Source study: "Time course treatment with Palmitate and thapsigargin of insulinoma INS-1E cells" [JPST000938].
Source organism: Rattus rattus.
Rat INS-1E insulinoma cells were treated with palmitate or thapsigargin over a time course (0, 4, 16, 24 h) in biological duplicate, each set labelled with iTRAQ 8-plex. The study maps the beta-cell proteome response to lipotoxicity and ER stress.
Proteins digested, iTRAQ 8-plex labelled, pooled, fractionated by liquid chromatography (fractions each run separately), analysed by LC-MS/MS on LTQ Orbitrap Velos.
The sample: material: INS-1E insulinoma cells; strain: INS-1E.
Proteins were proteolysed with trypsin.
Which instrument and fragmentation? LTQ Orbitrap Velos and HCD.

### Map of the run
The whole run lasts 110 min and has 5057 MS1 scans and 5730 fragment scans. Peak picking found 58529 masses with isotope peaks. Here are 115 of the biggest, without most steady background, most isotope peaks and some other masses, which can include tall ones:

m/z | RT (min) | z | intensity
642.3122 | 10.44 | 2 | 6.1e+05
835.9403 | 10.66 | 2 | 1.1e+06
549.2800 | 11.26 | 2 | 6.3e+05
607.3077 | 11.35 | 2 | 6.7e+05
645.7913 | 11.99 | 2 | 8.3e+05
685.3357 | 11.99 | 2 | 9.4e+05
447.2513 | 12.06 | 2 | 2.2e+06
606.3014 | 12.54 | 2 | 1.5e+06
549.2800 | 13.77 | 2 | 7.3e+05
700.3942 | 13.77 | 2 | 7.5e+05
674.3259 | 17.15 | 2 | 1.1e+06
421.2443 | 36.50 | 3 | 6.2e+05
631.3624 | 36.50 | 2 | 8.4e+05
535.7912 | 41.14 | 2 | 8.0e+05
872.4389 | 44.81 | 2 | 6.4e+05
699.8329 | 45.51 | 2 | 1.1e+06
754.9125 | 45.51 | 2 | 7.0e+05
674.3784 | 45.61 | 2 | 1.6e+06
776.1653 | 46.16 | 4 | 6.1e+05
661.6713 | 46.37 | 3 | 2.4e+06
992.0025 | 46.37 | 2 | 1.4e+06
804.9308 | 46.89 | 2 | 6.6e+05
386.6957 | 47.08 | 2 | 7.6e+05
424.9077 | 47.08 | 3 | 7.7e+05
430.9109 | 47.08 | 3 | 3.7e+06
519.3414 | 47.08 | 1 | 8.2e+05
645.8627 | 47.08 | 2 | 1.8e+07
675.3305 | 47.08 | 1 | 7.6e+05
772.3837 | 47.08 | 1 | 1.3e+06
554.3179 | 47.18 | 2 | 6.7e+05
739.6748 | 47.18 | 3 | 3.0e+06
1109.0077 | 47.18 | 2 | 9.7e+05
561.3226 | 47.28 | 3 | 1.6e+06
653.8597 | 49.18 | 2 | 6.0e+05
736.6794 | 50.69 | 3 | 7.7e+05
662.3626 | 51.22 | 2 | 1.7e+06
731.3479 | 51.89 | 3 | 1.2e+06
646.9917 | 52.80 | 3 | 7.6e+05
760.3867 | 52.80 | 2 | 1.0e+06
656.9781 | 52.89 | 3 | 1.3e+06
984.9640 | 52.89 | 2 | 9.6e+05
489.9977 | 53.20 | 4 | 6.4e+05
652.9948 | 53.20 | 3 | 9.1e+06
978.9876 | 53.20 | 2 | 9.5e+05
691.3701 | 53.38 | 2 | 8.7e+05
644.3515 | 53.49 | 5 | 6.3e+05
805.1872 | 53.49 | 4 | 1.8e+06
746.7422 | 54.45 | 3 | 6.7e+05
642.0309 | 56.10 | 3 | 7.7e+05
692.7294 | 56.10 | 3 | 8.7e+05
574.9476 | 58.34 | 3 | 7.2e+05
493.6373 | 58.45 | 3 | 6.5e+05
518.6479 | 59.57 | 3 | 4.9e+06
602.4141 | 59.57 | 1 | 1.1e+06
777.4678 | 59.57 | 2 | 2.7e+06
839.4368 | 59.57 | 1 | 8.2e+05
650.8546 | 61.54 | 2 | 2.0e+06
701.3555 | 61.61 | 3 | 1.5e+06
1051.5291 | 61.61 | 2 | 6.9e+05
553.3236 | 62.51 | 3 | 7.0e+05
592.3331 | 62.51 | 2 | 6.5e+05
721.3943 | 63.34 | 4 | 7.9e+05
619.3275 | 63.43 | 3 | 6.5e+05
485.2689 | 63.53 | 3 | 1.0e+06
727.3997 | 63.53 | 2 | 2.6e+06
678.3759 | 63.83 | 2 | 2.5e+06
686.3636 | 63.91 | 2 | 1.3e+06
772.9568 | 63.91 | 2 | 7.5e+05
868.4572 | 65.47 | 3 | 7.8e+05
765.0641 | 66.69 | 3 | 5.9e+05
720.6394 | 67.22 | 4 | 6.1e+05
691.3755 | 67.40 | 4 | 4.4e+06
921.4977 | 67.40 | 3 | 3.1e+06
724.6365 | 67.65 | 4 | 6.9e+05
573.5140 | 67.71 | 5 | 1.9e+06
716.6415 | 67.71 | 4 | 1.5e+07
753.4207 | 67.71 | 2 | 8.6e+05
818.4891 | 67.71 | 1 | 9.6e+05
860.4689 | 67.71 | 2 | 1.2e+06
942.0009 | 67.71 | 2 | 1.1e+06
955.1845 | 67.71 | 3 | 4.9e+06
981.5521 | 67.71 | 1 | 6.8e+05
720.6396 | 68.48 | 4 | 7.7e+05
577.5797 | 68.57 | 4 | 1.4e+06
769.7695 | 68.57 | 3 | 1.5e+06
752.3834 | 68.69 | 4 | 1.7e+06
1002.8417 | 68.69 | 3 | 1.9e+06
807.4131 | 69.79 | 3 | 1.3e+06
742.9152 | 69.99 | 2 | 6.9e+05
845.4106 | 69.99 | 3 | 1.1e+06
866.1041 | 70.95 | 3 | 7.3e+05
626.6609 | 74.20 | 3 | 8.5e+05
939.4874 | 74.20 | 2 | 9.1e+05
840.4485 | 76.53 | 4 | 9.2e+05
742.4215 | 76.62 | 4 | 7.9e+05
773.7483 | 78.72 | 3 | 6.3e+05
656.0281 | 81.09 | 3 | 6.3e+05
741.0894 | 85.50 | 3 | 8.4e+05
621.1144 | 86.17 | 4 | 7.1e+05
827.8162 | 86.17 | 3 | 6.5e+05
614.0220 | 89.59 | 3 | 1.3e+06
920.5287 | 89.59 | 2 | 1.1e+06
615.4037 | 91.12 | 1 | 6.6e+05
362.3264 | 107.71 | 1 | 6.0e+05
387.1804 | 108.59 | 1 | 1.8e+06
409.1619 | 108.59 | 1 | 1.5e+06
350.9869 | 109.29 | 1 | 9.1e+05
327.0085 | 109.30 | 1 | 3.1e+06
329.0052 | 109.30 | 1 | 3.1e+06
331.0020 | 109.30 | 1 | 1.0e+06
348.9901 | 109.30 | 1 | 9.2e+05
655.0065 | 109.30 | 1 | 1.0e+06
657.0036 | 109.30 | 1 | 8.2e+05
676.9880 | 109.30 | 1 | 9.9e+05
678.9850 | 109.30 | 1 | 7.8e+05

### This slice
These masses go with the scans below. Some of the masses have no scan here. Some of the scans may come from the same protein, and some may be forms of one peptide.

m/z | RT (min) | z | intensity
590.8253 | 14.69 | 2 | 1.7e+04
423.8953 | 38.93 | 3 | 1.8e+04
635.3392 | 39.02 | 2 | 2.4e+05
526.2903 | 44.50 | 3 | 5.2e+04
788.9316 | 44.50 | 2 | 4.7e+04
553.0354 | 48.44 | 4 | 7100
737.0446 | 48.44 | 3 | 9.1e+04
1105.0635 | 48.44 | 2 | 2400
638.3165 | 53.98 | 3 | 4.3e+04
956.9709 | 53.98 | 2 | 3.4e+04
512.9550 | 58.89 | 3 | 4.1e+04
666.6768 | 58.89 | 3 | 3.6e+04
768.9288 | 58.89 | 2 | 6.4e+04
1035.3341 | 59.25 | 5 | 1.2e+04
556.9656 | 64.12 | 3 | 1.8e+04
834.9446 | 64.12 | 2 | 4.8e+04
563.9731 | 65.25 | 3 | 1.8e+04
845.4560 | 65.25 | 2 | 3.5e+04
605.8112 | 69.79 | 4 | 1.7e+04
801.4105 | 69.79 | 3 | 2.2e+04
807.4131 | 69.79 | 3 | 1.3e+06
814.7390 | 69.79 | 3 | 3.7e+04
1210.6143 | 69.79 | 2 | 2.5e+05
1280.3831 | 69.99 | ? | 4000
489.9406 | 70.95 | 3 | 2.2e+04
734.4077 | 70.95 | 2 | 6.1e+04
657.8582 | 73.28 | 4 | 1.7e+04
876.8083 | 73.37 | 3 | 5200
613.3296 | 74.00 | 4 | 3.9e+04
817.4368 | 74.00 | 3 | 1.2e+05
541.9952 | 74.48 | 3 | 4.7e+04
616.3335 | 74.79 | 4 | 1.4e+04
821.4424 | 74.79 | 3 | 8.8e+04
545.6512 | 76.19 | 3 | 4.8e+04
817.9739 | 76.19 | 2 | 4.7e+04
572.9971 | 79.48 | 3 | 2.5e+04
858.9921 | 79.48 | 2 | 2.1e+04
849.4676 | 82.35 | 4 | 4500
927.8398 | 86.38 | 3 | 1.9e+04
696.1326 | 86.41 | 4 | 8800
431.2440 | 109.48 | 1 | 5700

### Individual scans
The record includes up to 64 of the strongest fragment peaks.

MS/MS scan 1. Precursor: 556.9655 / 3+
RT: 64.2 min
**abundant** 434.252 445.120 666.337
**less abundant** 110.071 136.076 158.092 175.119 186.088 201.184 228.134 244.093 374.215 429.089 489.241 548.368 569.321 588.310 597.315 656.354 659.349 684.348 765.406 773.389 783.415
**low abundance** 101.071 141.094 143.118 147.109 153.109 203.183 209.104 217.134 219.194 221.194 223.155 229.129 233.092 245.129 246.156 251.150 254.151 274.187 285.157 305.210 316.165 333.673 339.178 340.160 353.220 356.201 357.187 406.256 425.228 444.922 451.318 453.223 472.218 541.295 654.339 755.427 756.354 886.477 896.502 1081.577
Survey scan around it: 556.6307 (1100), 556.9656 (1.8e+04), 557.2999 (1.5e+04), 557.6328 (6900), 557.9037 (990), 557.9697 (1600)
ID: (+304.21)-EYSVLNAVDQAR
Reliability: 99%
Protein: Utrophin (Utrn, G3V7L1, Rattus norvegicus)
Marked peaks: 101.071 = imm(Q), 136.076 = imm(Y), 158.092 = y(1)-NH3, 175.119 = y(1), 186.088 = internal-NA, 228.134 = internal-LN, 229.129 = y(2)-NH3, 244.093 = internal-DQ, 245.129 = y(4)++, 246.156 = y(2), 285.157 = internal-NAV, 305.210 = cleaved tag, 356.201 = y(3)-H2O, 357.187 = y(3)-NH3, 374.215 = y(3), 406.256 = a(1), 434.252 = b(1), 472.218 = y(4)-NH3, 489.241 = y(4), 569.321 = a(2), 588.310 = y(5), 597.315 = b(2), 656.354 = a(3), 659.349 = y(6), 666.337 = b(3)-H2O, 684.348 = b(3), 755.427 = a(4), 756.354 = y(7)-NH3, 765.406 = b(4)-H2O, 773.389 = y(7), 783.415 = b(4), 886.477 = y(8), 896.502 = b(5), 1081.577 = b(7)

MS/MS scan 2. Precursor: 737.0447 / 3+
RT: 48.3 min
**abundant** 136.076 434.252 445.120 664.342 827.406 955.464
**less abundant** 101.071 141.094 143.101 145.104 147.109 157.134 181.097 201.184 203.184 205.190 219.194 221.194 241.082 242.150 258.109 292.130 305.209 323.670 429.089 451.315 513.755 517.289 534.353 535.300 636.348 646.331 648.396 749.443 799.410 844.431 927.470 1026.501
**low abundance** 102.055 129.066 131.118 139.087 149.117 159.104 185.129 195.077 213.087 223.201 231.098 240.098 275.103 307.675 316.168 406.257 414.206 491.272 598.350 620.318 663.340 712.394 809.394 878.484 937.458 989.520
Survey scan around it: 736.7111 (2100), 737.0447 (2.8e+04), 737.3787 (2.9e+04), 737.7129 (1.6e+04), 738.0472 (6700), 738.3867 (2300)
ID: (+304.21)-ETEYQALQETNM(+15.99)K(+304.21)
Reliability: 99%
Protein: Thyroid hormone receptor interactor 11 (Trip11, A0A8I5ZKA2, Rattus norvegicus)
Marked peaks: 101.071 = imm(Q), 102.055 = imm(E), 136.076 = imm(Y), 157.134 = internal-AL-CO, 185.129 = internal-AL, 213.087 = internal-TE-H2O, 231.098 = internal-TE, 240.098 = internal-QE-H2O, 242.150 = internal-LQ, 258.109 = internal-QE, 292.130 = internal-YQ, 305.209 = cleaved tag, 406.257 = a(1), 434.252 = b(1), 451.315 = y(1), 517.289 = b(2)-H2O, 534.353 = y(2)-CH4SO, 535.300 = b(2), 598.350 = y(2), 636.348 = a(3), 646.331 = b(3)-H2O, 648.396 = y(3)-CH4SO, 664.342 = b(3), 712.394 = y(3), 749.443 = y(4)-CH4SO, 799.410 = a(4), 809.394 = b(4)-H2O, 827.406 = b(4), 878.484 = y(5)-CH4SO, 927.470 = a(5), 937.458 = b(5)-H2O, 955.464 = b(5), 1026.501 = b(6)

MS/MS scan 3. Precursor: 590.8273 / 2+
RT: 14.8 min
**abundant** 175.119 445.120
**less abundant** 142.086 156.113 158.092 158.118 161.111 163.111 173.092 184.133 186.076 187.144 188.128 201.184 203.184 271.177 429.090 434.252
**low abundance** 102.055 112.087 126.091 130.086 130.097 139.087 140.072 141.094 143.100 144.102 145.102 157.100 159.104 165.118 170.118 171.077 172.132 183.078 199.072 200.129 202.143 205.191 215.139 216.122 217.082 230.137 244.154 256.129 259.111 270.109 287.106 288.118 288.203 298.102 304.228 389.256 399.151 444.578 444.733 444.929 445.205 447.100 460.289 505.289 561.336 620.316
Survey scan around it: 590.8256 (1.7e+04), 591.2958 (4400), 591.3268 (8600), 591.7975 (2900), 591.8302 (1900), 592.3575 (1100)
ID: (+304.21)-EADTATLR
Reliability: 99%
Protein: Nesprin-2 (Syne2, A0A8I5ZNW6, Rattus norvegicus)
Marked peaks: 102.055 = imm(E), 112.087 = imm(R-NH3), 158.092 = y(1)-NH3, 175.119 = y(1), 271.177 = y(2)-NH3, 288.203 = y(2), 389.256 = y(3), 434.252 = b(1), 460.289 = y(4), 505.289 = b(2), 561.336 = y(5), 620.316 = b(3)

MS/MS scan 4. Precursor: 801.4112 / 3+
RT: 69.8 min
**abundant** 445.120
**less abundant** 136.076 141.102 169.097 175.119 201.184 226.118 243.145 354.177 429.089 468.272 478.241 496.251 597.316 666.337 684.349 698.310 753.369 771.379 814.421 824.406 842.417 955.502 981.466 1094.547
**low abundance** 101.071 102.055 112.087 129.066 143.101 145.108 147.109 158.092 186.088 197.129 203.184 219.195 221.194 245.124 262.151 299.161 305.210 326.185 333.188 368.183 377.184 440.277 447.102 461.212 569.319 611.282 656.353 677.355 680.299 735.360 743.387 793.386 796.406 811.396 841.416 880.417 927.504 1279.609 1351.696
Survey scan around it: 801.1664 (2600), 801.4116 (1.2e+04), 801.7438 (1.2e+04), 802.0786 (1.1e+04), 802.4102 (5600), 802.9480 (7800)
ID: (+304.21)-YESSALPAGQLTS(-18.01)LSDYASR
Reliability: 60%
Other candidates: (+304.21)-YESSALPAGQLT(-18.01)SLSDYASR, probability 25%; anything else, probability 15%
Protein: Heat shock protein 75 kDa, mitochondrial (Trap1, Q5XHZ0, Rattus norvegicus)
Marked peaks (first sequence): 101.071 = imm(Q), 102.055 = imm(E), 112.087 = imm(R-NH3), 129.066 = internal-AG, 136.076 = imm(Y), 141.102 = internal-PA-CO, 158.092 = y(1)-NH3, 169.097 = internal-PA, 175.119 = y(1), 186.088 = internal-GQ, 226.118 = internal-PAG, 245.124 = y(2)-NH3, 262.151 = y(2), 305.210 = cleaved tag, 333.188 = y(3), 354.177 = internal-PAGQ, 440.277 = a(1), 468.272 = b(1), 478.241 = y(4)-H2O, 496.251 = y(4), 569.319 = a(2), 597.316 = b(2), 611.282 = y(5), 656.353 = a(3), 666.337 = b(3)-H2O, 680.299 = y(6)-H2O, 684.349 = b(3), 698.310 = y(6), 743.387 = a(4), 753.369 = b(4)-H2O, 771.379 = b(4), 793.386 = y(7)-H2O, 811.396 = y(7), 814.421 = a(5), 824.406 = b(5)-H2O, 842.417 = b(5), 880.417 = y(8), 927.504 = a(6), 955.502 = b(6), 981.466 = y(9), 1094.547 = y(10)

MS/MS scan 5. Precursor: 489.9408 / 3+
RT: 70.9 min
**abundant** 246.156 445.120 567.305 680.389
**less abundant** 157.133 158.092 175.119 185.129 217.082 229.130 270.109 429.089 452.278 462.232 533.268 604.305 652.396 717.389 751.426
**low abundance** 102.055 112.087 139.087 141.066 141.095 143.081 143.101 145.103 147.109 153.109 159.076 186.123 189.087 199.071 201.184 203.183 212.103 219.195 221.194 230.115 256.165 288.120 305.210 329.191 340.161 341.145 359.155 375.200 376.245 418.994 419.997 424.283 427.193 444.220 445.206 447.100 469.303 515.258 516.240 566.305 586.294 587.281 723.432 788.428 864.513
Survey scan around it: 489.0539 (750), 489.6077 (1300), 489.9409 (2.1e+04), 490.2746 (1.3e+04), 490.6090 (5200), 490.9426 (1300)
ID: (+304.21)-FDLALAASEAR
Reliability: 99%
Protein: RNA polymerase-associated protein CTR9 homolog (Ctr9, G3V897, Rattus norvegicus)
Marked peaks: 102.055 = imm(E), 112.087 = imm(R-NH3), 141.066 = internal-AS-H2O, 143.081 = internal-AA, 157.133 = internal-LA-CO, 158.092 = y(1)-NH3, 159.076 = internal-AS, 175.119 = y(1), 185.129 = internal-LA, 189.087 = internal-SE-CO, 199.071 = internal-SE-H2O, 212.103 = internal-AAS-H2O, 217.082 = internal-SE, 229.130 = y(2)-NH3, 230.115 = internal-AAS, 246.156 = y(2), 256.165 = internal-ALA, 270.109 = internal-ASE-H2O, 288.120 = internal-ASE, 305.210 = cleaved tag, 359.155 = internal-AASE, 375.200 = y(3), 424.283 = a(1), 444.220 = y(4)-H2O, 445.206 = y(4)-NH3, 452.278 = b(1), 462.232 = y(4), 515.258 = y(5)-H2O, 516.240 = y(5)-NH3, 533.268 = y(5), 567.305 = b(2), 586.294 = y(6)-H2O, 587.281 = y(6)-NH3, 604.305 = y(6), 652.396 = a(3), 680.389 = b(3), 717.389 = y(7), 723.432 = a(4), 751.426 = b(4), 788.428 = y(8), 864.513 = b(5)

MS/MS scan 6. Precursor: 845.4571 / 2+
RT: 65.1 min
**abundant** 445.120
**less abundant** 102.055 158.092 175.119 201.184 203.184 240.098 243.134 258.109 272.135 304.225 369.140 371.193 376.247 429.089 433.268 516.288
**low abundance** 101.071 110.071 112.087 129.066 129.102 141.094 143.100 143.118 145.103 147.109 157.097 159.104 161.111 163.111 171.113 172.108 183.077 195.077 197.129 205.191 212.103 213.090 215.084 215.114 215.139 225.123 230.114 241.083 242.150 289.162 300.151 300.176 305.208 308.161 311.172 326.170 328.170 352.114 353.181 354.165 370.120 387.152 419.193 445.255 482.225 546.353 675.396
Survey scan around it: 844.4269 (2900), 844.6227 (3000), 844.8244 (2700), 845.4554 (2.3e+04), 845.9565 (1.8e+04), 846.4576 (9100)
ID: (+304.21)-AGLEQELEAGVGGR
Reliability: 99%
Protein: Protein arginine N-methyltransferase 6 (Prmt6, A6HV52, Rattus norvegicus)
Marked peaks: 101.071 = imm(Q), 102.055 = imm(E), 112.087 = imm(R-NH3), 158.092 = y(1)-NH3, 175.119 = y(1), 215.114 = y(2)-NH3, 240.098 = internal-EAG-H2O, 258.109 = internal-EAG, 272.135 = y(3)-NH3, 289.162 = y(3), 300.151 = internal-GLE, 305.208 = cleaved tag, 353.181 = internal-LEQ-H2O, 369.140 = internal-EQE-H2O, 371.193 = internal-LEQ, 376.247 = b(1), 387.152 = internal-EQE, 433.268 = b(2), 445.255 = y(5), 516.288 = y(6), 546.353 = b(3), 675.396 = b(4)

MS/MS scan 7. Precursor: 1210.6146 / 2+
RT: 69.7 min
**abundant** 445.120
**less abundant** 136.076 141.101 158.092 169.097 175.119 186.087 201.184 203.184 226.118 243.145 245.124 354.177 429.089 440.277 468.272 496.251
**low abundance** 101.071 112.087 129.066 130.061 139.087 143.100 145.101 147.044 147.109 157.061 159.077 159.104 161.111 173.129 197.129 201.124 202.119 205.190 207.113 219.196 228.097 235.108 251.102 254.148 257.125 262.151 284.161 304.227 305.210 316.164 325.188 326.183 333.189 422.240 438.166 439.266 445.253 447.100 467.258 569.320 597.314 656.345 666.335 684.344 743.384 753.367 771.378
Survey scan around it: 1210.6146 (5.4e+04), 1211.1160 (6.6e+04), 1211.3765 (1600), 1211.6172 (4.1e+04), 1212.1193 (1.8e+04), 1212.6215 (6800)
ID: (+304.21)-YESSALPAGQLTSLSDYASR
Reliability: 90%
Protein: Heat shock protein 75 kDa, mitochondrial (Trap1, Q5XHZ0, Rattus norvegicus)
Marked peaks: 101.071 = imm(Q), 112.087 = imm(R-NH3), 136.076 = imm(Y), 158.092 = y(1)-NH3, 175.119 = y(1), 226.118 = internal-PAG, 245.124 = y(2)-NH3, 257.125 = internal-AGQ, 262.151 = y(2), 305.210 = cleaved tag, 316.164 = y(3)-NH3, 333.189 = y(3), 354.177 = internal-PAGQ, 440.277 = a(1), 467.258 = internal-PAGQL, 468.272 = b(1), 496.251 = y(4), 569.320 = a(2), 597.314 = b(2), 656.345 = a(3), 666.335 = b(3)-H2O, 684.344 = b(3), 743.384 = a(4), 753.367 = b(4)-H2O, 771.378 = b(4)

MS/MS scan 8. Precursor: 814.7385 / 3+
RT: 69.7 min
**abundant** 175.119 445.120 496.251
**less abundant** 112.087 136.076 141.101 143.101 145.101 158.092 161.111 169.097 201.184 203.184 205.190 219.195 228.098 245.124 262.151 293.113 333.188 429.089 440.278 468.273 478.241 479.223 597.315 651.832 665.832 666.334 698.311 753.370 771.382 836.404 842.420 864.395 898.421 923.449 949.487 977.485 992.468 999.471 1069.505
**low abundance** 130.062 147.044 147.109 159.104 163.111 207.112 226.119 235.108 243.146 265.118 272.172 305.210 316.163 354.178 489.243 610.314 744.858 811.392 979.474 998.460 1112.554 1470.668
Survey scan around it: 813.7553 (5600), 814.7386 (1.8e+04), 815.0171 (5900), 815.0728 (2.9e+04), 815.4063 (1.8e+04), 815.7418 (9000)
ID: no peptide assigned

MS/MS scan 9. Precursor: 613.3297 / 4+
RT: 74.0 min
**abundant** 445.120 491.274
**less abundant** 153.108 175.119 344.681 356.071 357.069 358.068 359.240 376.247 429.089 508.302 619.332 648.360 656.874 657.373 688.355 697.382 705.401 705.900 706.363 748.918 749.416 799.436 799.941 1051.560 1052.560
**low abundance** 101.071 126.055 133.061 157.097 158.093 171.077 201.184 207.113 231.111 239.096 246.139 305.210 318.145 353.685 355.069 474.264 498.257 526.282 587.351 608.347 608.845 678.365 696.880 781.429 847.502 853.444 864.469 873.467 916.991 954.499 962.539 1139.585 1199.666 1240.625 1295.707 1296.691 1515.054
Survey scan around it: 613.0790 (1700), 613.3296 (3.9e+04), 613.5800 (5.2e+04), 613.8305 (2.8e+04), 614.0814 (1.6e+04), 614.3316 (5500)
ID: (+304.21)-ADQSFTSPPPRDFLLDIAR
Reliability: 99%
Protein: Transcription initiation factor TFIID subunit 9B (Taf9b, Q62880, Rattus norvegicus) (or a close relative)
Marked peaks: 101.071 = imm(Q), 158.093 = y(1)-NH3, 175.119 = y(1), 305.210 = cleaved tag, 359.240 = y(3), 376.247 = b(1), 474.264 = y(4), 491.274 = b(2), 587.351 = y(5), 608.347 = y(10)++, 608.845 = p-H2O++++, 619.332 = b(3), 648.360 = y(11)-NH3++, 656.874 = y(11)++, 657.373 = y(11)++ isotope, 678.365 = a(4), 688.355 = b(4)-H2O, 696.880 = y(12)-NH3++, 705.401 = y(12)++, 705.900 = y(12)++ isotope, 706.363 = b(4), 748.918 = y(13)++, 749.416 = y(13)++ isotope, 799.436 = y(14)++, 847.502 = y(7), 853.444 = b(5), 864.469 = y(15)-NH3++, 954.499 = b(6), 962.539 = y(8), 1295.707 = y(11)-NH3, 1296.691 = y(11)-NH3 isotope

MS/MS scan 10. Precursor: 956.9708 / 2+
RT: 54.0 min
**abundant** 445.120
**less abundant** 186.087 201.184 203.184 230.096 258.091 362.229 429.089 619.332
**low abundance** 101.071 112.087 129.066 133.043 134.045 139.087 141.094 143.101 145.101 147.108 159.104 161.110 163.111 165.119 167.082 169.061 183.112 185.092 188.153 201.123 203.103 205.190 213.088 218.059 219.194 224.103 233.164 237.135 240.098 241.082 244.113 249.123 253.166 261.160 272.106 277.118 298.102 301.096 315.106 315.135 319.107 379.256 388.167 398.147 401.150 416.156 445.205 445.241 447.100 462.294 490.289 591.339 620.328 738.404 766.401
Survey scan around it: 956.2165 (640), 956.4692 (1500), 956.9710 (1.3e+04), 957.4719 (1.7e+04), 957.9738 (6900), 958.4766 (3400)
ID: (+304.21)-GQEFLRPC(+57.02)GTTEVD
Reliability: 90%
Protein: procollagen-proline 4-dioxygenase (P4ha2, A0A8I6ASK1, Rattus norvegicus)
Marked peaks: 101.071 = imm(Q), 112.087 = imm(R-NH3), 133.043 = imm(C(cam)), 134.045 = y(1), 362.229 = b(1), 462.294 = a(2), 490.289 = b(2), 591.339 = a(3), 619.332 = b(3), 620.328 = b(3) isotope, 738.404 = a(4), 766.401 = b(4)

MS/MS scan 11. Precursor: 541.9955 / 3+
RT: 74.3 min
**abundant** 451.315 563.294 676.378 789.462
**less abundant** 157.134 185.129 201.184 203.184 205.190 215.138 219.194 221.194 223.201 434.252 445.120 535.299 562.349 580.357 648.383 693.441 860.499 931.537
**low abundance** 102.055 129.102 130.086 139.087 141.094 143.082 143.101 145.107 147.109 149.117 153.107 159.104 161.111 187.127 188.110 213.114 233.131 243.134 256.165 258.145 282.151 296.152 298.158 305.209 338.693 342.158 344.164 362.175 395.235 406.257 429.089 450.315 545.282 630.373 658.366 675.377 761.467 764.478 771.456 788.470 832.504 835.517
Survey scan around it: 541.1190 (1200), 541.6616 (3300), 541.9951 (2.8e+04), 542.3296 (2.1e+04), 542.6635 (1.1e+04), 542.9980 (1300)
ID: (+304.21)-EEILAALEK(+304.21)
Reliability: 99%
Protein: Prosaposin (Psap, P10960, Rattus norvegicus)
Marked peaks: 102.055 = imm(E), 143.082 = internal-AA, 157.134 = internal-LA-CO, 185.129 = internal-LA, 215.138 = internal-EI-CO, 243.134 = internal-EI, 256.165 = internal-LAA, 305.209 = cleaved tag, 406.257 = a(1), 434.252 = b(1), 451.315 = y(1), 535.299 = a(2), 545.282 = b(2)-H2O, 562.349 = y(2)-H2O, 563.294 = b(2), 580.357 = y(2), 648.383 = a(3), 658.366 = b(3)-H2O, 676.378 = b(3), 693.441 = y(3), 761.467 = a(4), 764.478 = y(4), 771.456 = b(4)-H2O, 789.462 = b(4), 832.504 = a(5), 835.517 = y(5), 860.499 = b(5), 931.537 = b(6)

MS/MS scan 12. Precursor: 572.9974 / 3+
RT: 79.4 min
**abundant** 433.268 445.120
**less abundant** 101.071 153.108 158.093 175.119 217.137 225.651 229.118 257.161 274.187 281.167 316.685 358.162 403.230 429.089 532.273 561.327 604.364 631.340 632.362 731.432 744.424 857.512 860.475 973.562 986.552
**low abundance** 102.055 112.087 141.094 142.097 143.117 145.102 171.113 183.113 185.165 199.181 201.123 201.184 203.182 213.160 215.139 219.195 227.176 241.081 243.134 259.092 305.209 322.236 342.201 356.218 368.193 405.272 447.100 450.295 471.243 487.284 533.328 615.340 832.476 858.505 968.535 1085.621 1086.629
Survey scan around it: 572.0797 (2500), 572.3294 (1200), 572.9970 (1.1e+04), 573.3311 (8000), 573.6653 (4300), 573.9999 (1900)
ID: (+304.21)-QQAVELLVEEVR
Reliability: 99%
Protein: Nesprin-2 (Syne2, A0A8I5ZNW6, Rattus norvegicus)
Marked peaks: 101.071 = imm(Q), 102.055 = imm(E), 112.087 = imm(R-NH3), 143.117 = internal-AV-CO, 158.093 = y(1)-NH3, 171.113 = internal-AV, 175.119 = y(1), 185.165 = internal-LV-CO, 199.181 = internal-LL-CO, 201.123 = internal-VE-CO, 213.160 = internal-LV, 215.139 = internal-EL-CO, 227.176 = internal-LL, 229.118 = internal-VE, 241.081 = internal-EE-H2O, 243.134 = internal-EL, 257.161 = y(2)-NH3, 259.092 = internal-EE, 274.187 = y(2), 305.209 = cleaved tag, 342.201 = internal-VEL, 356.218 = internal-ELL, 358.162 = internal-VEE, 403.230 = y(3), 405.272 = a(1), 433.268 = b(1), 471.243 = internal-LVEE, 532.273 = y(4), 533.328 = a(2), 561.327 = b(2), 604.364 = a(3), 615.340 = b(3)-NH3, 631.340 = y(5), 632.362 = b(3), 731.432 = b(4), 744.424 = y(6), 832.476 = a(5), 857.512 = y(7), 858.505 = y(7) isotope, 860.475 = b(5), 968.535 = y(8)-H2O, 973.562 = b(6), 986.552 = y(8), 1085.621 = y(9), 1086.629 = y(9) isotope

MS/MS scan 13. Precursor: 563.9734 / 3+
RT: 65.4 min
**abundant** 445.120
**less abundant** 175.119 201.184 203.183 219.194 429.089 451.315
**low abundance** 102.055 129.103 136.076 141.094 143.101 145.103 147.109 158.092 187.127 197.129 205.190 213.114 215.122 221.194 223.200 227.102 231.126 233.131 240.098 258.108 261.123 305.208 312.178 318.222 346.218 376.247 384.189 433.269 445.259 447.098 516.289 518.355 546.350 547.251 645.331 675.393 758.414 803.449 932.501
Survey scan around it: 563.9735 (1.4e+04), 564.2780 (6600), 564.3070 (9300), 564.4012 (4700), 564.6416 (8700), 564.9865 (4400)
The same neutral mass as scan 6, at another charge and at about the same time. Shared peaks include scan 6's b(1), b(2), b(3), b(4), y(1), y(5) and y(6).
ID: (+304.21)-AGLEQELEAGVGGR
Reliability: 99%
Protein: Protein arginine N-methyltransferase 6 (Prmt6, A6HV52, Rattus norvegicus)
Marked peaks: 102.055 = imm(E), 158.092 = y(1)-NH3, 175.119 = y(1), 305.208 = cleaved tag, 376.247 = b(1), 433.269 = b(2), 445.259 = y(5), 516.289 = y(6), 518.355 = a(3), 546.350 = b(3), 645.331 = y(7), 675.393 = b(4), 758.414 = y(8), 803.449 = b(5), 932.501 = b(6)

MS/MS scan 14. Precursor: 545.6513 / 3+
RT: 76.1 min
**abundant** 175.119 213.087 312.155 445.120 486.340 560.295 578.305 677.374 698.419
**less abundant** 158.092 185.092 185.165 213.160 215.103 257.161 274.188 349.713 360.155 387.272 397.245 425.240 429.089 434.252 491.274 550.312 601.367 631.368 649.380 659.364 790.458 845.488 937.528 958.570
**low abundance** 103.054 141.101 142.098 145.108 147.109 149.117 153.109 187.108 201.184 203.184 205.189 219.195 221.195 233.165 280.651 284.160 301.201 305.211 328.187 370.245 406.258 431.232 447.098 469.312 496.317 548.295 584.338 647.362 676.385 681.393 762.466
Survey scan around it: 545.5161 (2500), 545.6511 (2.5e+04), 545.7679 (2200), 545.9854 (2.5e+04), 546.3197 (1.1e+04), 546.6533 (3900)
ID: (+304.21)-EGSVLFPDVLVR
Reliability: 99%
Protein: Dynein, axonemal, assembly factor 5 (Dnaaf5, A0ABK0LDA6, Rattus norvegicus)
Marked peaks: 158.092 = y(1)-NH3, 175.119 = y(1), 185.092 = internal-PD-CO, 185.165 = internal-VL-CO, 187.108 = internal-SV, 213.087 = internal-PD, 213.160 = internal-VL, 215.103 = internal-DV, 257.161 = y(2)-NH3, 274.188 = y(2), 305.211 = cleaved tag, 312.155 = internal-PDV, 328.187 = internal-DVL, 349.713 = y(6)++, 360.155 = internal-FPD, 370.245 = y(3)-NH3, 387.272 = y(3), 406.258 = a(1), 425.240 = internal-PDVL, 434.252 = b(1), 469.312 = y(4)-NH3, 486.340 = y(4), 491.274 = b(2), 550.312 = a(3), 560.295 = b(3)-H2O, 578.305 = b(3), 584.338 = y(5)-NH3, 601.367 = y(5), 649.380 = a(4), 659.364 = b(4)-H2O, 677.374 = b(4), 681.393 = y(6)-NH3, 698.419 = y(6), 762.466 = a(5), 790.458 = b(5), 845.488 = y(7), 937.528 = b(6), 958.570 = y(8)

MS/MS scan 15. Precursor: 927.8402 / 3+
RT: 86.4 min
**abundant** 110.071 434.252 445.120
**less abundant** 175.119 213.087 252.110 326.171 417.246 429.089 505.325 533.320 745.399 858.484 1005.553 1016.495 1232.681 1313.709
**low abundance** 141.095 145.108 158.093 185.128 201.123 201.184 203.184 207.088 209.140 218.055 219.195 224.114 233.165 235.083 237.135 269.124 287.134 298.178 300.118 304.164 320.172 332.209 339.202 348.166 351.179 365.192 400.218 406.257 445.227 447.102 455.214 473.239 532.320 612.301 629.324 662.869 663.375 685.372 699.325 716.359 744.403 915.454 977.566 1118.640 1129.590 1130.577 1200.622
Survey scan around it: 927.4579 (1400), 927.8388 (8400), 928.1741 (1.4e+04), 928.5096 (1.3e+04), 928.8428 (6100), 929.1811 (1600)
ID: (+304.21)-EVPDLFLNHVLALTAQSPDIER
Reliability: 99%
Protein: Nesprin-2 (Syne2, A0A8I5ZNW6, Rattus norvegicus)
Marked peaks: 110.071 = imm(H), 158.093 = y(1)-NH3, 175.119 = y(1), 185.128 = internal-LA, 209.140 = internal-HV-CO, 213.087 = internal-PD, 224.114 = internal-NH-CO, 237.135 = internal-HV, 252.110 = internal-NH, 287.134 = y(2)-NH3, 300.118 = internal-SPD, 304.164 = y(2), 326.171 = internal-PDL, 351.179 = internal-NHV, 365.192 = internal-LNH, 400.218 = y(3)-NH3, 406.257 = a(1), 417.246 = y(3), 434.252 = b(1), 455.214 = internal-PDIE, 473.239 = internal-PDLF, 505.325 = a(2), 533.320 = b(2), 612.301 = y(5)-NH3, 629.324 = y(5), 685.372 = b(9)++, 699.325 = y(6)-NH3, 716.359 = y(6), 745.399 = b(4), 858.484 = b(5), 915.454 = y(8), 977.566 = a(6), 1005.553 = b(6), 1016.495 = y(9), 1118.640 = b(7), 1129.590 = y(10), 1130.577 = y(10) isotope, 1200.622 = y(11), 1232.681 = b(8), 1313.709 = y(12)

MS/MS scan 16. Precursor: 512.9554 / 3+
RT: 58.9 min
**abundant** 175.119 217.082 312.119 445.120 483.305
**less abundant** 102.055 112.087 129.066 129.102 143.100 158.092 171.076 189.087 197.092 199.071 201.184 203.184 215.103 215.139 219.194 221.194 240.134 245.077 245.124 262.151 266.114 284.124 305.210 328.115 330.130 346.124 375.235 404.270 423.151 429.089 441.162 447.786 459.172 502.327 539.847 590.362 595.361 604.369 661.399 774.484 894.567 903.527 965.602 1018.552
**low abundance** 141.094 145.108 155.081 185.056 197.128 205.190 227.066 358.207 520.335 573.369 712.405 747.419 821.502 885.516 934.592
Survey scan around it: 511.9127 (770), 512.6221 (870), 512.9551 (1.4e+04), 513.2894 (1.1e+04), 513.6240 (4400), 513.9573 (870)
ID: (+42.01)-ATDELASK(+304.21)LSR
Reliability: 99%
Protein: EF-hand domain-containing protein D2 (Efhd2, Q4FZY0, Rattus norvegicus)
Marked peaks: 102.055 = imm(E), 112.087 = imm(R-NH3), 158.092 = y(1)-NH3, 175.119 = y(1), 197.092 = b(2)-H2O, 215.103 = b(2), 245.124 = y(2)-NH3, 262.151 = y(2), 305.210 = cleaved tag, 312.119 = b(3)-H2O, 328.115 = internal-TDE-H2O, 330.130 = b(3), 346.124 = internal-TDE, 358.207 = y(3)-NH3, 375.235 = y(3), 404.270 = y(4)++, 441.162 = b(4)-H2O, 447.786 = y(5)++, 459.172 = b(4), 483.305 = y(6)++, 539.847 = y(7)++, 595.361 = y(8)-H2O++, 604.369 = y(8)++, 712.405 = y(10)++, 894.567 = y(5), 965.602 = y(6)

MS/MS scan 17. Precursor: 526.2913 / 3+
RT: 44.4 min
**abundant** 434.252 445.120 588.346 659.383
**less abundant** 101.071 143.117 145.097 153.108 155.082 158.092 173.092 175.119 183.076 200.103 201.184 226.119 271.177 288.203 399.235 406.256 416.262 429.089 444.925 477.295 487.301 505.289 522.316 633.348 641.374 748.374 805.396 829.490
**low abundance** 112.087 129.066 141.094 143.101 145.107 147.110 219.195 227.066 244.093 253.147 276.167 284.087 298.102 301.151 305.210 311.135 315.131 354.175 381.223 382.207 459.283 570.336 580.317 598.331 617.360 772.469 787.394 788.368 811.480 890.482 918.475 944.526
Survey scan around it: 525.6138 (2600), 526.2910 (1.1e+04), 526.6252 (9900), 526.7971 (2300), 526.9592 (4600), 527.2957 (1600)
ID: (+304.21)-EAQDGLATAQLR
Reliability: 99%
Protein: Liprin-alpha-3 (Ppfia3, Q91Z79, Rattus norvegicus)
Marked peaks: 101.071 = imm(Q), 112.087 = imm(R-NH3), 145.097 = internal-AT-CO, 155.082 = internal-AT-H2O, 158.092 = y(1)-NH3, 173.092 = internal-AT, 175.119 = y(1), 200.103 = internal-AQ, 244.093 = internal-QD, 271.177 = y(2)-NH3, 288.203 = y(2), 301.151 = internal-TAQ, 305.210 = cleaved tag, 315.131 = internal-AQD, 399.235 = y(3)-NH3, 406.256 = a(1), 416.262 = y(3), 434.252 = b(1), 477.295 = a(2), 487.301 = y(4), 505.289 = b(2), 570.336 = y(5)-H2O, 588.346 = y(5), 633.348 = b(3), 641.374 = y(6)-H2O, 659.383 = y(6), 748.374 = b(4), 772.469 = y(7), 787.394 = b(5)-H2O, 788.368 = b(5)-NH3, 805.396 = b(5), 811.480 = y(8)-H2O, 829.490 = y(8), 890.482 = a(6), 918.475 = b(6), 944.526 = y(9)

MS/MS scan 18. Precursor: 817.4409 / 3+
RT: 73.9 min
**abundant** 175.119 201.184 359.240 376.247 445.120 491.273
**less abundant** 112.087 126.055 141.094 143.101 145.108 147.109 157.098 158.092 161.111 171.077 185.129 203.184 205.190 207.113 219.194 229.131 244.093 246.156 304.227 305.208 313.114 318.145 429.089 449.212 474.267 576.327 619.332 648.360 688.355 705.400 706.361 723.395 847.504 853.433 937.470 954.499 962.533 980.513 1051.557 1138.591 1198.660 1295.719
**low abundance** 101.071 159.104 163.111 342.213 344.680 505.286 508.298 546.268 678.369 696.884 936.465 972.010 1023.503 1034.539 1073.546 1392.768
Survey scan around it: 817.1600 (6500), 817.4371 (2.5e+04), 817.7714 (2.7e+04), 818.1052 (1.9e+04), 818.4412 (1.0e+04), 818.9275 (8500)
Same neutral mass as scan 9, in a different charge state and at about the same time. Shared peaks include scan 9's b(5), b(6), y(1), y(3), y(4), y(7), y(8) and y(12)++.
ID: (+304.21)-ADQSFTSPPPRDFLLDIAR
Reliability: 90%
Protein: Transcription initiation factor TFIID subunit 9B (Taf9b, Q62880, Rattus norvegicus) (or a close relative)
Marked peaks: 101.071 = imm(Q), 112.087 = imm(R-NH3), 158.092 = y(1)-NH3, 175.119 = y(1), 185.129 = internal-IA, 229.131 = y(2)-NH3, 244.093 = internal-DQ, 246.156 = y(2), 305.208 = cleaved tag, 342.213 = y(3)-NH3, 359.240 = y(3), 376.247 = b(1), 474.267 = y(4), 491.273 = b(2), 619.332 = b(3), 648.360 = y(11)-NH3++, 678.369 = a(4), 688.355 = b(4)-H2O, 696.884 = y(12)-NH3++, 705.400 = y(12)++, 706.361 = b(4), 847.504 = y(7), 853.433 = b(5), 936.465 = b(6)-H2O, 937.470 = b(6)-NH3, 954.499 = b(6), 962.533 = y(8), 972.010 = y(17)-NH3++, 980.513 = y(17)++, 1023.503 = b(7)-H2O, 1138.591 = b(8), 1198.660 = y(10)-NH3, 1295.719 = y(11)-NH3, 1392.768 = y(12)-NH3

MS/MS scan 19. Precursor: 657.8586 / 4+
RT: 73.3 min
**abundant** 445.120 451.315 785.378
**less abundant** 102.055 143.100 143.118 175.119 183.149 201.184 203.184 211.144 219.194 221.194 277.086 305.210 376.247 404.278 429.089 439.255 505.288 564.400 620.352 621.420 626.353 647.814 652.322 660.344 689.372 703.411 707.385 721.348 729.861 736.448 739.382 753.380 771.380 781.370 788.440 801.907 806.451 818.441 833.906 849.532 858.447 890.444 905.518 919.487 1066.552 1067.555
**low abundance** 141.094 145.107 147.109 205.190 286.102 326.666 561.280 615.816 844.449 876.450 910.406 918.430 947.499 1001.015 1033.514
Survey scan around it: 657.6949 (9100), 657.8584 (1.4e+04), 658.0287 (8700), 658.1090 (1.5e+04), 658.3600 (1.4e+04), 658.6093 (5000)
ID: (+304.21)-AEM(+15.99)EEVERFQPLLDGLK(+304.21)
Reliability: 99%
Protein: Protein diaphanous homolog 1 (Diaph1, F1M775, Rattus norvegicus)
Marked peaks: 102.055 = imm(E), 305.210 = cleaved tag, 376.247 = b(1), 439.255 = internal-PLLD, 451.315 = y(1), 505.288 = b(2), 561.280 = internal-ERFQ, 564.400 = y(2), 621.420 = y(3), 647.814 = b(8)++, 652.322 = b(3), 721.348 = b(9)++, 736.448 = y(4), 753.380 = a(4), 781.370 = b(4), 785.378 = b(10)++, 833.906 = b(11)++, 849.532 = y(5), 890.444 = b(12)++, 910.406 = b(5)

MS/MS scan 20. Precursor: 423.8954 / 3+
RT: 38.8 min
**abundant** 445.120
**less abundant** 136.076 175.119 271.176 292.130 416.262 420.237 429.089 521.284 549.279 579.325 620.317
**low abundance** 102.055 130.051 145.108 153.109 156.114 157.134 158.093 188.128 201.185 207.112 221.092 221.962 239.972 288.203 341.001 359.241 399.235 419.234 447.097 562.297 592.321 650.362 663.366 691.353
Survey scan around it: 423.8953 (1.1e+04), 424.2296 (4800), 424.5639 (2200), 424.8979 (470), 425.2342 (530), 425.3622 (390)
ID: (+304.21)-DEAAYGALR
Reliability: 99%
Protein: Proteasome activator complex subunit 2 (Psme2, Q63798, Rattus norvegicus)
Marked peaks: 102.055 = imm(E), 136.076 = imm(Y), 158.093 = y(1)-NH3, 175.119 = y(1), 221.092 = internal-YG, 271.176 = y(2)-NH3, 288.203 = y(2), 292.130 = internal-AYG, 359.241 = y(3), 399.235 = y(4)-NH3, 416.262 = y(4), 420.237 = b(1), 521.284 = a(2), 549.279 = b(2), 562.297 = y(5)-NH3, 579.325 = y(5), 592.321 = a(3), 620.317 = b(3), 650.362 = y(6), 663.366 = a(4), 691.353 = b(4)

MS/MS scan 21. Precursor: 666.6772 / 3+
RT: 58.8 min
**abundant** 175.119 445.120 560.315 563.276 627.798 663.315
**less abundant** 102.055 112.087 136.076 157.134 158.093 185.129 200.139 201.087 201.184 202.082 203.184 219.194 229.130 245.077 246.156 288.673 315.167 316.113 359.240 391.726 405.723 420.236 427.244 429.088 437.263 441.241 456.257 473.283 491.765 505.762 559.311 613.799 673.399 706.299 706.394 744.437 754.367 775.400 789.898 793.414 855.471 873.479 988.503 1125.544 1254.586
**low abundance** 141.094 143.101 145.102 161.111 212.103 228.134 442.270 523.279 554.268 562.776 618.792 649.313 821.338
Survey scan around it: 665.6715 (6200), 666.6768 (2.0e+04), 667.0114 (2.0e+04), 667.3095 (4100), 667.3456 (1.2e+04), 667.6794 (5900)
ID: (+304.21)-DRFSAEDEALSNIAR
Reliability: 99%
Protein: Leucine-rich repeat flightless-interacting protein 2 (Lrrfip2, A0A8I5ZQP7, Rattus norvegicus)
Marked peaks: 102.055 = imm(E), 112.087 = imm(R-NH3), 157.134 = internal-AL-CO, 158.093 = y(1)-NH3, 175.119 = y(1), 185.129 = internal-AL, 200.139 = internal-NI-CO, 201.087 = internal-AE, 202.082 = internal-SN, 228.134 = internal-NI, 229.130 = y(2)-NH3, 245.077 = internal-ED, 246.156 = y(2), 288.673 = b(2)++, 315.167 = internal-LSN, 316.113 = internal-AED, 359.240 = y(3), 405.723 = b(4)++, 420.236 = b(1), 441.241 = b(5)++, 456.257 = y(4)-NH3, 473.283 = y(4), 505.762 = b(6)++, 554.268 = b(7)-H2O++, 559.311 = b(2)-NH3, 560.315 = y(5), 563.276 = b(7)++, 618.792 = b(8)-H2O++, 627.798 = b(8)++, 663.315 = b(9)++, 673.399 = y(6), 744.437 = y(7), 754.367 = b(11)-H2O++, 789.898 = y(14)++, 793.414 = b(4)-NH3, 855.471 = y(8)-H2O, 873.479 = y(8), 988.503 = y(9), 1125.544 = b(7), 1254.586 = b(8)

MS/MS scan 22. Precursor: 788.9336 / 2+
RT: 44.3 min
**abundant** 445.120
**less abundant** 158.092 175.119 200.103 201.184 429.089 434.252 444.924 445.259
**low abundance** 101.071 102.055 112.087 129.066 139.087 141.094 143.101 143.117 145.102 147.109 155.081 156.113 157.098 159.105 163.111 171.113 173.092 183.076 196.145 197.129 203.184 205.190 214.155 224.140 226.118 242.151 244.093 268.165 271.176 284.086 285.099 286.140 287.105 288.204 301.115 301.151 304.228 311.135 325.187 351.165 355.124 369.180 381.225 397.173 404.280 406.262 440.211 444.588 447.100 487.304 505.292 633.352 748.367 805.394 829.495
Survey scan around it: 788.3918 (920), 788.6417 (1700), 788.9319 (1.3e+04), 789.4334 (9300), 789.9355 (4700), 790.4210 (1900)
Same neutral mass as scan 17, at another charge and at about the same time. Shared peaks include scan 17's b(2), b(3), b(4), b(5), y(1), y(2), y(4) and y(8).
ID: (+304.21)-EAQDGLATAQLR
Reliability: 99%
Protein: Liprin-alpha-3 (Ppfia3, Q91Z79, Rattus norvegicus)
Marked peaks: 101.071 = imm(Q), 102.055 = imm(E), 112.087 = imm(R-NH3), 158.092 = y(1)-NH3, 175.119 = y(1), 271.176 = y(2)-NH3, 288.204 = y(2), 406.262 = a(1), 434.252 = b(1), 487.304 = y(4), 505.292 = b(2), 633.352 = b(3), 748.367 = b(4), 805.394 = b(5), 829.495 = y(8)

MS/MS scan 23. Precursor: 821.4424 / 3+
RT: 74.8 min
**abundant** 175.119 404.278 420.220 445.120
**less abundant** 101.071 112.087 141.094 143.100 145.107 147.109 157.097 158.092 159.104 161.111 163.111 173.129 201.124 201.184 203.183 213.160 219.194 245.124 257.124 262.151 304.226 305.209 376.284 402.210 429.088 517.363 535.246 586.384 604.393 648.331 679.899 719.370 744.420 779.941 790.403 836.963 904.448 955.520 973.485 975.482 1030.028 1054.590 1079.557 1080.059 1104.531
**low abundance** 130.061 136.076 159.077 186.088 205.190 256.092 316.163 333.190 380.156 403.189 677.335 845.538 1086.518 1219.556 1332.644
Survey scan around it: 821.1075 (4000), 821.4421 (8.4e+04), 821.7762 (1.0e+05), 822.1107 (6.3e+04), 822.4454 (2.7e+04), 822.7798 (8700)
ID: (+304.21)-VLSLQERLDEANAALDSASR
Reliability: 99%
Protein: Thyroid hormone receptor interactor 11 (Trip11, A0A8I5ZKA2, Rattus norvegicus)
Marked peaks: 101.071 = imm(Q), 112.087 = imm(R-NH3), 158.092 = y(1)-NH3, 159.077 = internal-SA, 173.129 = internal-LS-CO, 175.119 = y(1), 186.088 = internal-AN, 201.124 = internal-LS, 245.124 = y(2)-NH3, 257.124 = internal-ANA, 262.151 = y(2), 305.209 = cleaved tag, 316.163 = y(3)-NH3, 333.190 = y(3), 376.284 = a(1), 402.210 = y(4)-H2O, 403.189 = y(4)-NH3, 404.278 = b(1), 420.220 = y(4), 517.363 = b(2), 535.246 = y(5), 586.384 = b(3)-H2O, 604.393 = b(3), 648.331 = y(6), 679.899 = b(9)++, 719.370 = y(7), 744.420 = b(10)++, 779.941 = b(11)++, 790.403 = y(8), 836.963 = b(12)++, 845.538 = b(5), 904.448 = y(9), 973.485 = y(18)++, 975.482 = y(10), 1030.028 = y(19)++, 1086.518 = y(11)-H2O, 1104.531 = y(11), 1219.556 = y(12), 1332.644 = y(13)

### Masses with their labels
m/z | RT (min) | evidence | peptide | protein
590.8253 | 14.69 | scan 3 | (+304.21)-EADTATLR | Syne2
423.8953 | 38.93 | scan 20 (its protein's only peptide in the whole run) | (+304.21)-DEAAYGALR | Psme2 (rests on one peptide)
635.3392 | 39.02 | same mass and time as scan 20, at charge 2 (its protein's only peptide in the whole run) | (+304.21)-DEAAYGALR | Psme2 (rests on one peptide)
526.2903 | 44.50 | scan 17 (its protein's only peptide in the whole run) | (+304.21)-EAQDGLATAQLR | Ppfia3 (rests on one peptide)
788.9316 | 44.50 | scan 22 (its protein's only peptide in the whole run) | (+304.21)-EAQDGLATAQLR | Ppfia3 (rests on one peptide)
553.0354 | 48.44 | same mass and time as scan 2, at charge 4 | (+304.21)-ETEYQALQETNM(+15.99)K(+304.21) | Trip11
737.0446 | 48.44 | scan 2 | (+304.21)-ETEYQALQETNM(+15.99)K(+304.21) | Trip11
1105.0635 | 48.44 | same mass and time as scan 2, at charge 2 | (+304.21)-ETEYQALQETNM(+15.99)K(+304.21) | Trip11
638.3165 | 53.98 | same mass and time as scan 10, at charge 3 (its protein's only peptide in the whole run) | (+304.21)-GQEFLRPC(+57.02)GTTEVD | P4ha2 (rests on one peptide)
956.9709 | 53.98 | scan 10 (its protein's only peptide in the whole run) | (+304.21)-GQEFLRPC(+57.02)GTTEVD | P4ha2 (rests on one peptide)
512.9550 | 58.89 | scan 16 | (+42.01)-ATDELASK(+304.21)LSR | Efhd2
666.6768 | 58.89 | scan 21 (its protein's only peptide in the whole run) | (+304.21)-DRFSAEDEALSNIAR | Lrrfip2 (rests on one peptide)
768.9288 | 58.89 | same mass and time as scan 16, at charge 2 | (+42.01)-ATDELASK(+304.21)LSR | Efhd2
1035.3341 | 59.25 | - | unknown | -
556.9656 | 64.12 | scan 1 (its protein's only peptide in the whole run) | (+304.21)-EYSVLNAVDQAR | Utrn (rests on one peptide)
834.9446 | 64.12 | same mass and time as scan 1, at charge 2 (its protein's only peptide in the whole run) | (+304.21)-EYSVLNAVDQAR | Utrn (rests on one peptide)
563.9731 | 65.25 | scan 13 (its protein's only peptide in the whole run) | (+304.21)-AGLEQELEAGVGGR | Prmt6 (rests on one peptide)
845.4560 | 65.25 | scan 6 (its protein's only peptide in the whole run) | (+304.21)-AGLEQELEAGVGGR | Prmt6 (rests on one peptide)
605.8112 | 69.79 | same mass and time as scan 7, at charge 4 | (+304.21)-YESSALPAGQLTSLSDYASR | Trap1
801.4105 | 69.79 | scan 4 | (+304.21)-YESSALPAGQLTS(-18.01)LSDYASR (site uncertain) | Trap1
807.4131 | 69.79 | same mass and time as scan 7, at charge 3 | (+304.21)-YESSALPAGQLTSLSDYASR | Trap1
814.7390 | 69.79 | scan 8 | unknown | -
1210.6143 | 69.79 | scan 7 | (+304.21)-YESSALPAGQLTSLSDYASR | Trap1
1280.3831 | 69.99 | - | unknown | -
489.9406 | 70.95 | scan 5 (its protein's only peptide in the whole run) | (+304.21)-FDLALAASEAR | Ctr9 (rests on one peptide)
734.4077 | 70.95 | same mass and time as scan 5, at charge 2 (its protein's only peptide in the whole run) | (+304.21)-FDLALAASEAR | Ctr9 (rests on one peptide)
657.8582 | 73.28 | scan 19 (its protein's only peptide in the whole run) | (+304.21)-AEM(+15.99)EEVERFQPLLDGLK(+304.21) | Diaph1 (rests on one peptide)
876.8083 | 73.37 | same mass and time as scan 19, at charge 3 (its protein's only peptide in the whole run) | (+304.21)-AEM(+15.99)EEVERFQPLLDGLK(+304.21) | Diaph1 (rests on one peptide)
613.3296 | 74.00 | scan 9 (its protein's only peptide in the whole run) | (+304.21)-ADQSFTSPPPRDFLLDIAR | Taf9b (or a close relative) (rests on one peptide)
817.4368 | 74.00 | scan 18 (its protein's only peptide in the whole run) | (+304.21)-ADQSFTSPPPRDFLLDIAR | Taf9b (or a close relative) (rests on one peptide)
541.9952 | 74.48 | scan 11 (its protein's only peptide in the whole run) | (+304.21)-EEILAALEK(+304.21) | Psap (rests on one peptide)
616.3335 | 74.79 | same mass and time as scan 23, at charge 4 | (+304.21)-VLSLQERLDEANAALDSASR | Trip11
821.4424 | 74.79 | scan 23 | (+304.21)-VLSLQERLDEANAALDSASR | Trip11
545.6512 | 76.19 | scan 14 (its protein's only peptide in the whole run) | (+304.21)-EGSVLFPDVLVR | Dnaaf5 (rests on one peptide)
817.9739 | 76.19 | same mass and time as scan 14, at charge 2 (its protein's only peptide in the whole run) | (+304.21)-EGSVLFPDVLVR | Dnaaf5 (rests on one peptide)
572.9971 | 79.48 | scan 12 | (+304.21)-QQAVELLVEEVR | Syne2
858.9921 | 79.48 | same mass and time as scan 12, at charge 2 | (+304.21)-QQAVELLVEEVR | Syne2
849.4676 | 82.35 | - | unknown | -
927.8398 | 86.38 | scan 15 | (+304.21)-EVPDLFLNHVLALTAQSPDIER | Syne2
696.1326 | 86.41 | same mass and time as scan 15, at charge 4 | (+304.21)-EVPDLFLNHVLALTAQSPDIER | Syne2
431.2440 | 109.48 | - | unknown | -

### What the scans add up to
- Scans 2 and 23: 2 peptides of Thyroid hormone receptor interactor 11 (Trip11, A0A8I5ZKA2, Rattus norvegicus). These scans cover residues 1436-1448 and 1676-1695 of its 1914 residues.
- Scans 3, 12 and 15: 3 peptides of Nesprin-2 (Syne2, A0A8I5ZNW6, Rattus norvegicus). These scans cover residues 2782-2793, 5018-5025 and 5527-5548 of its 6900 residues.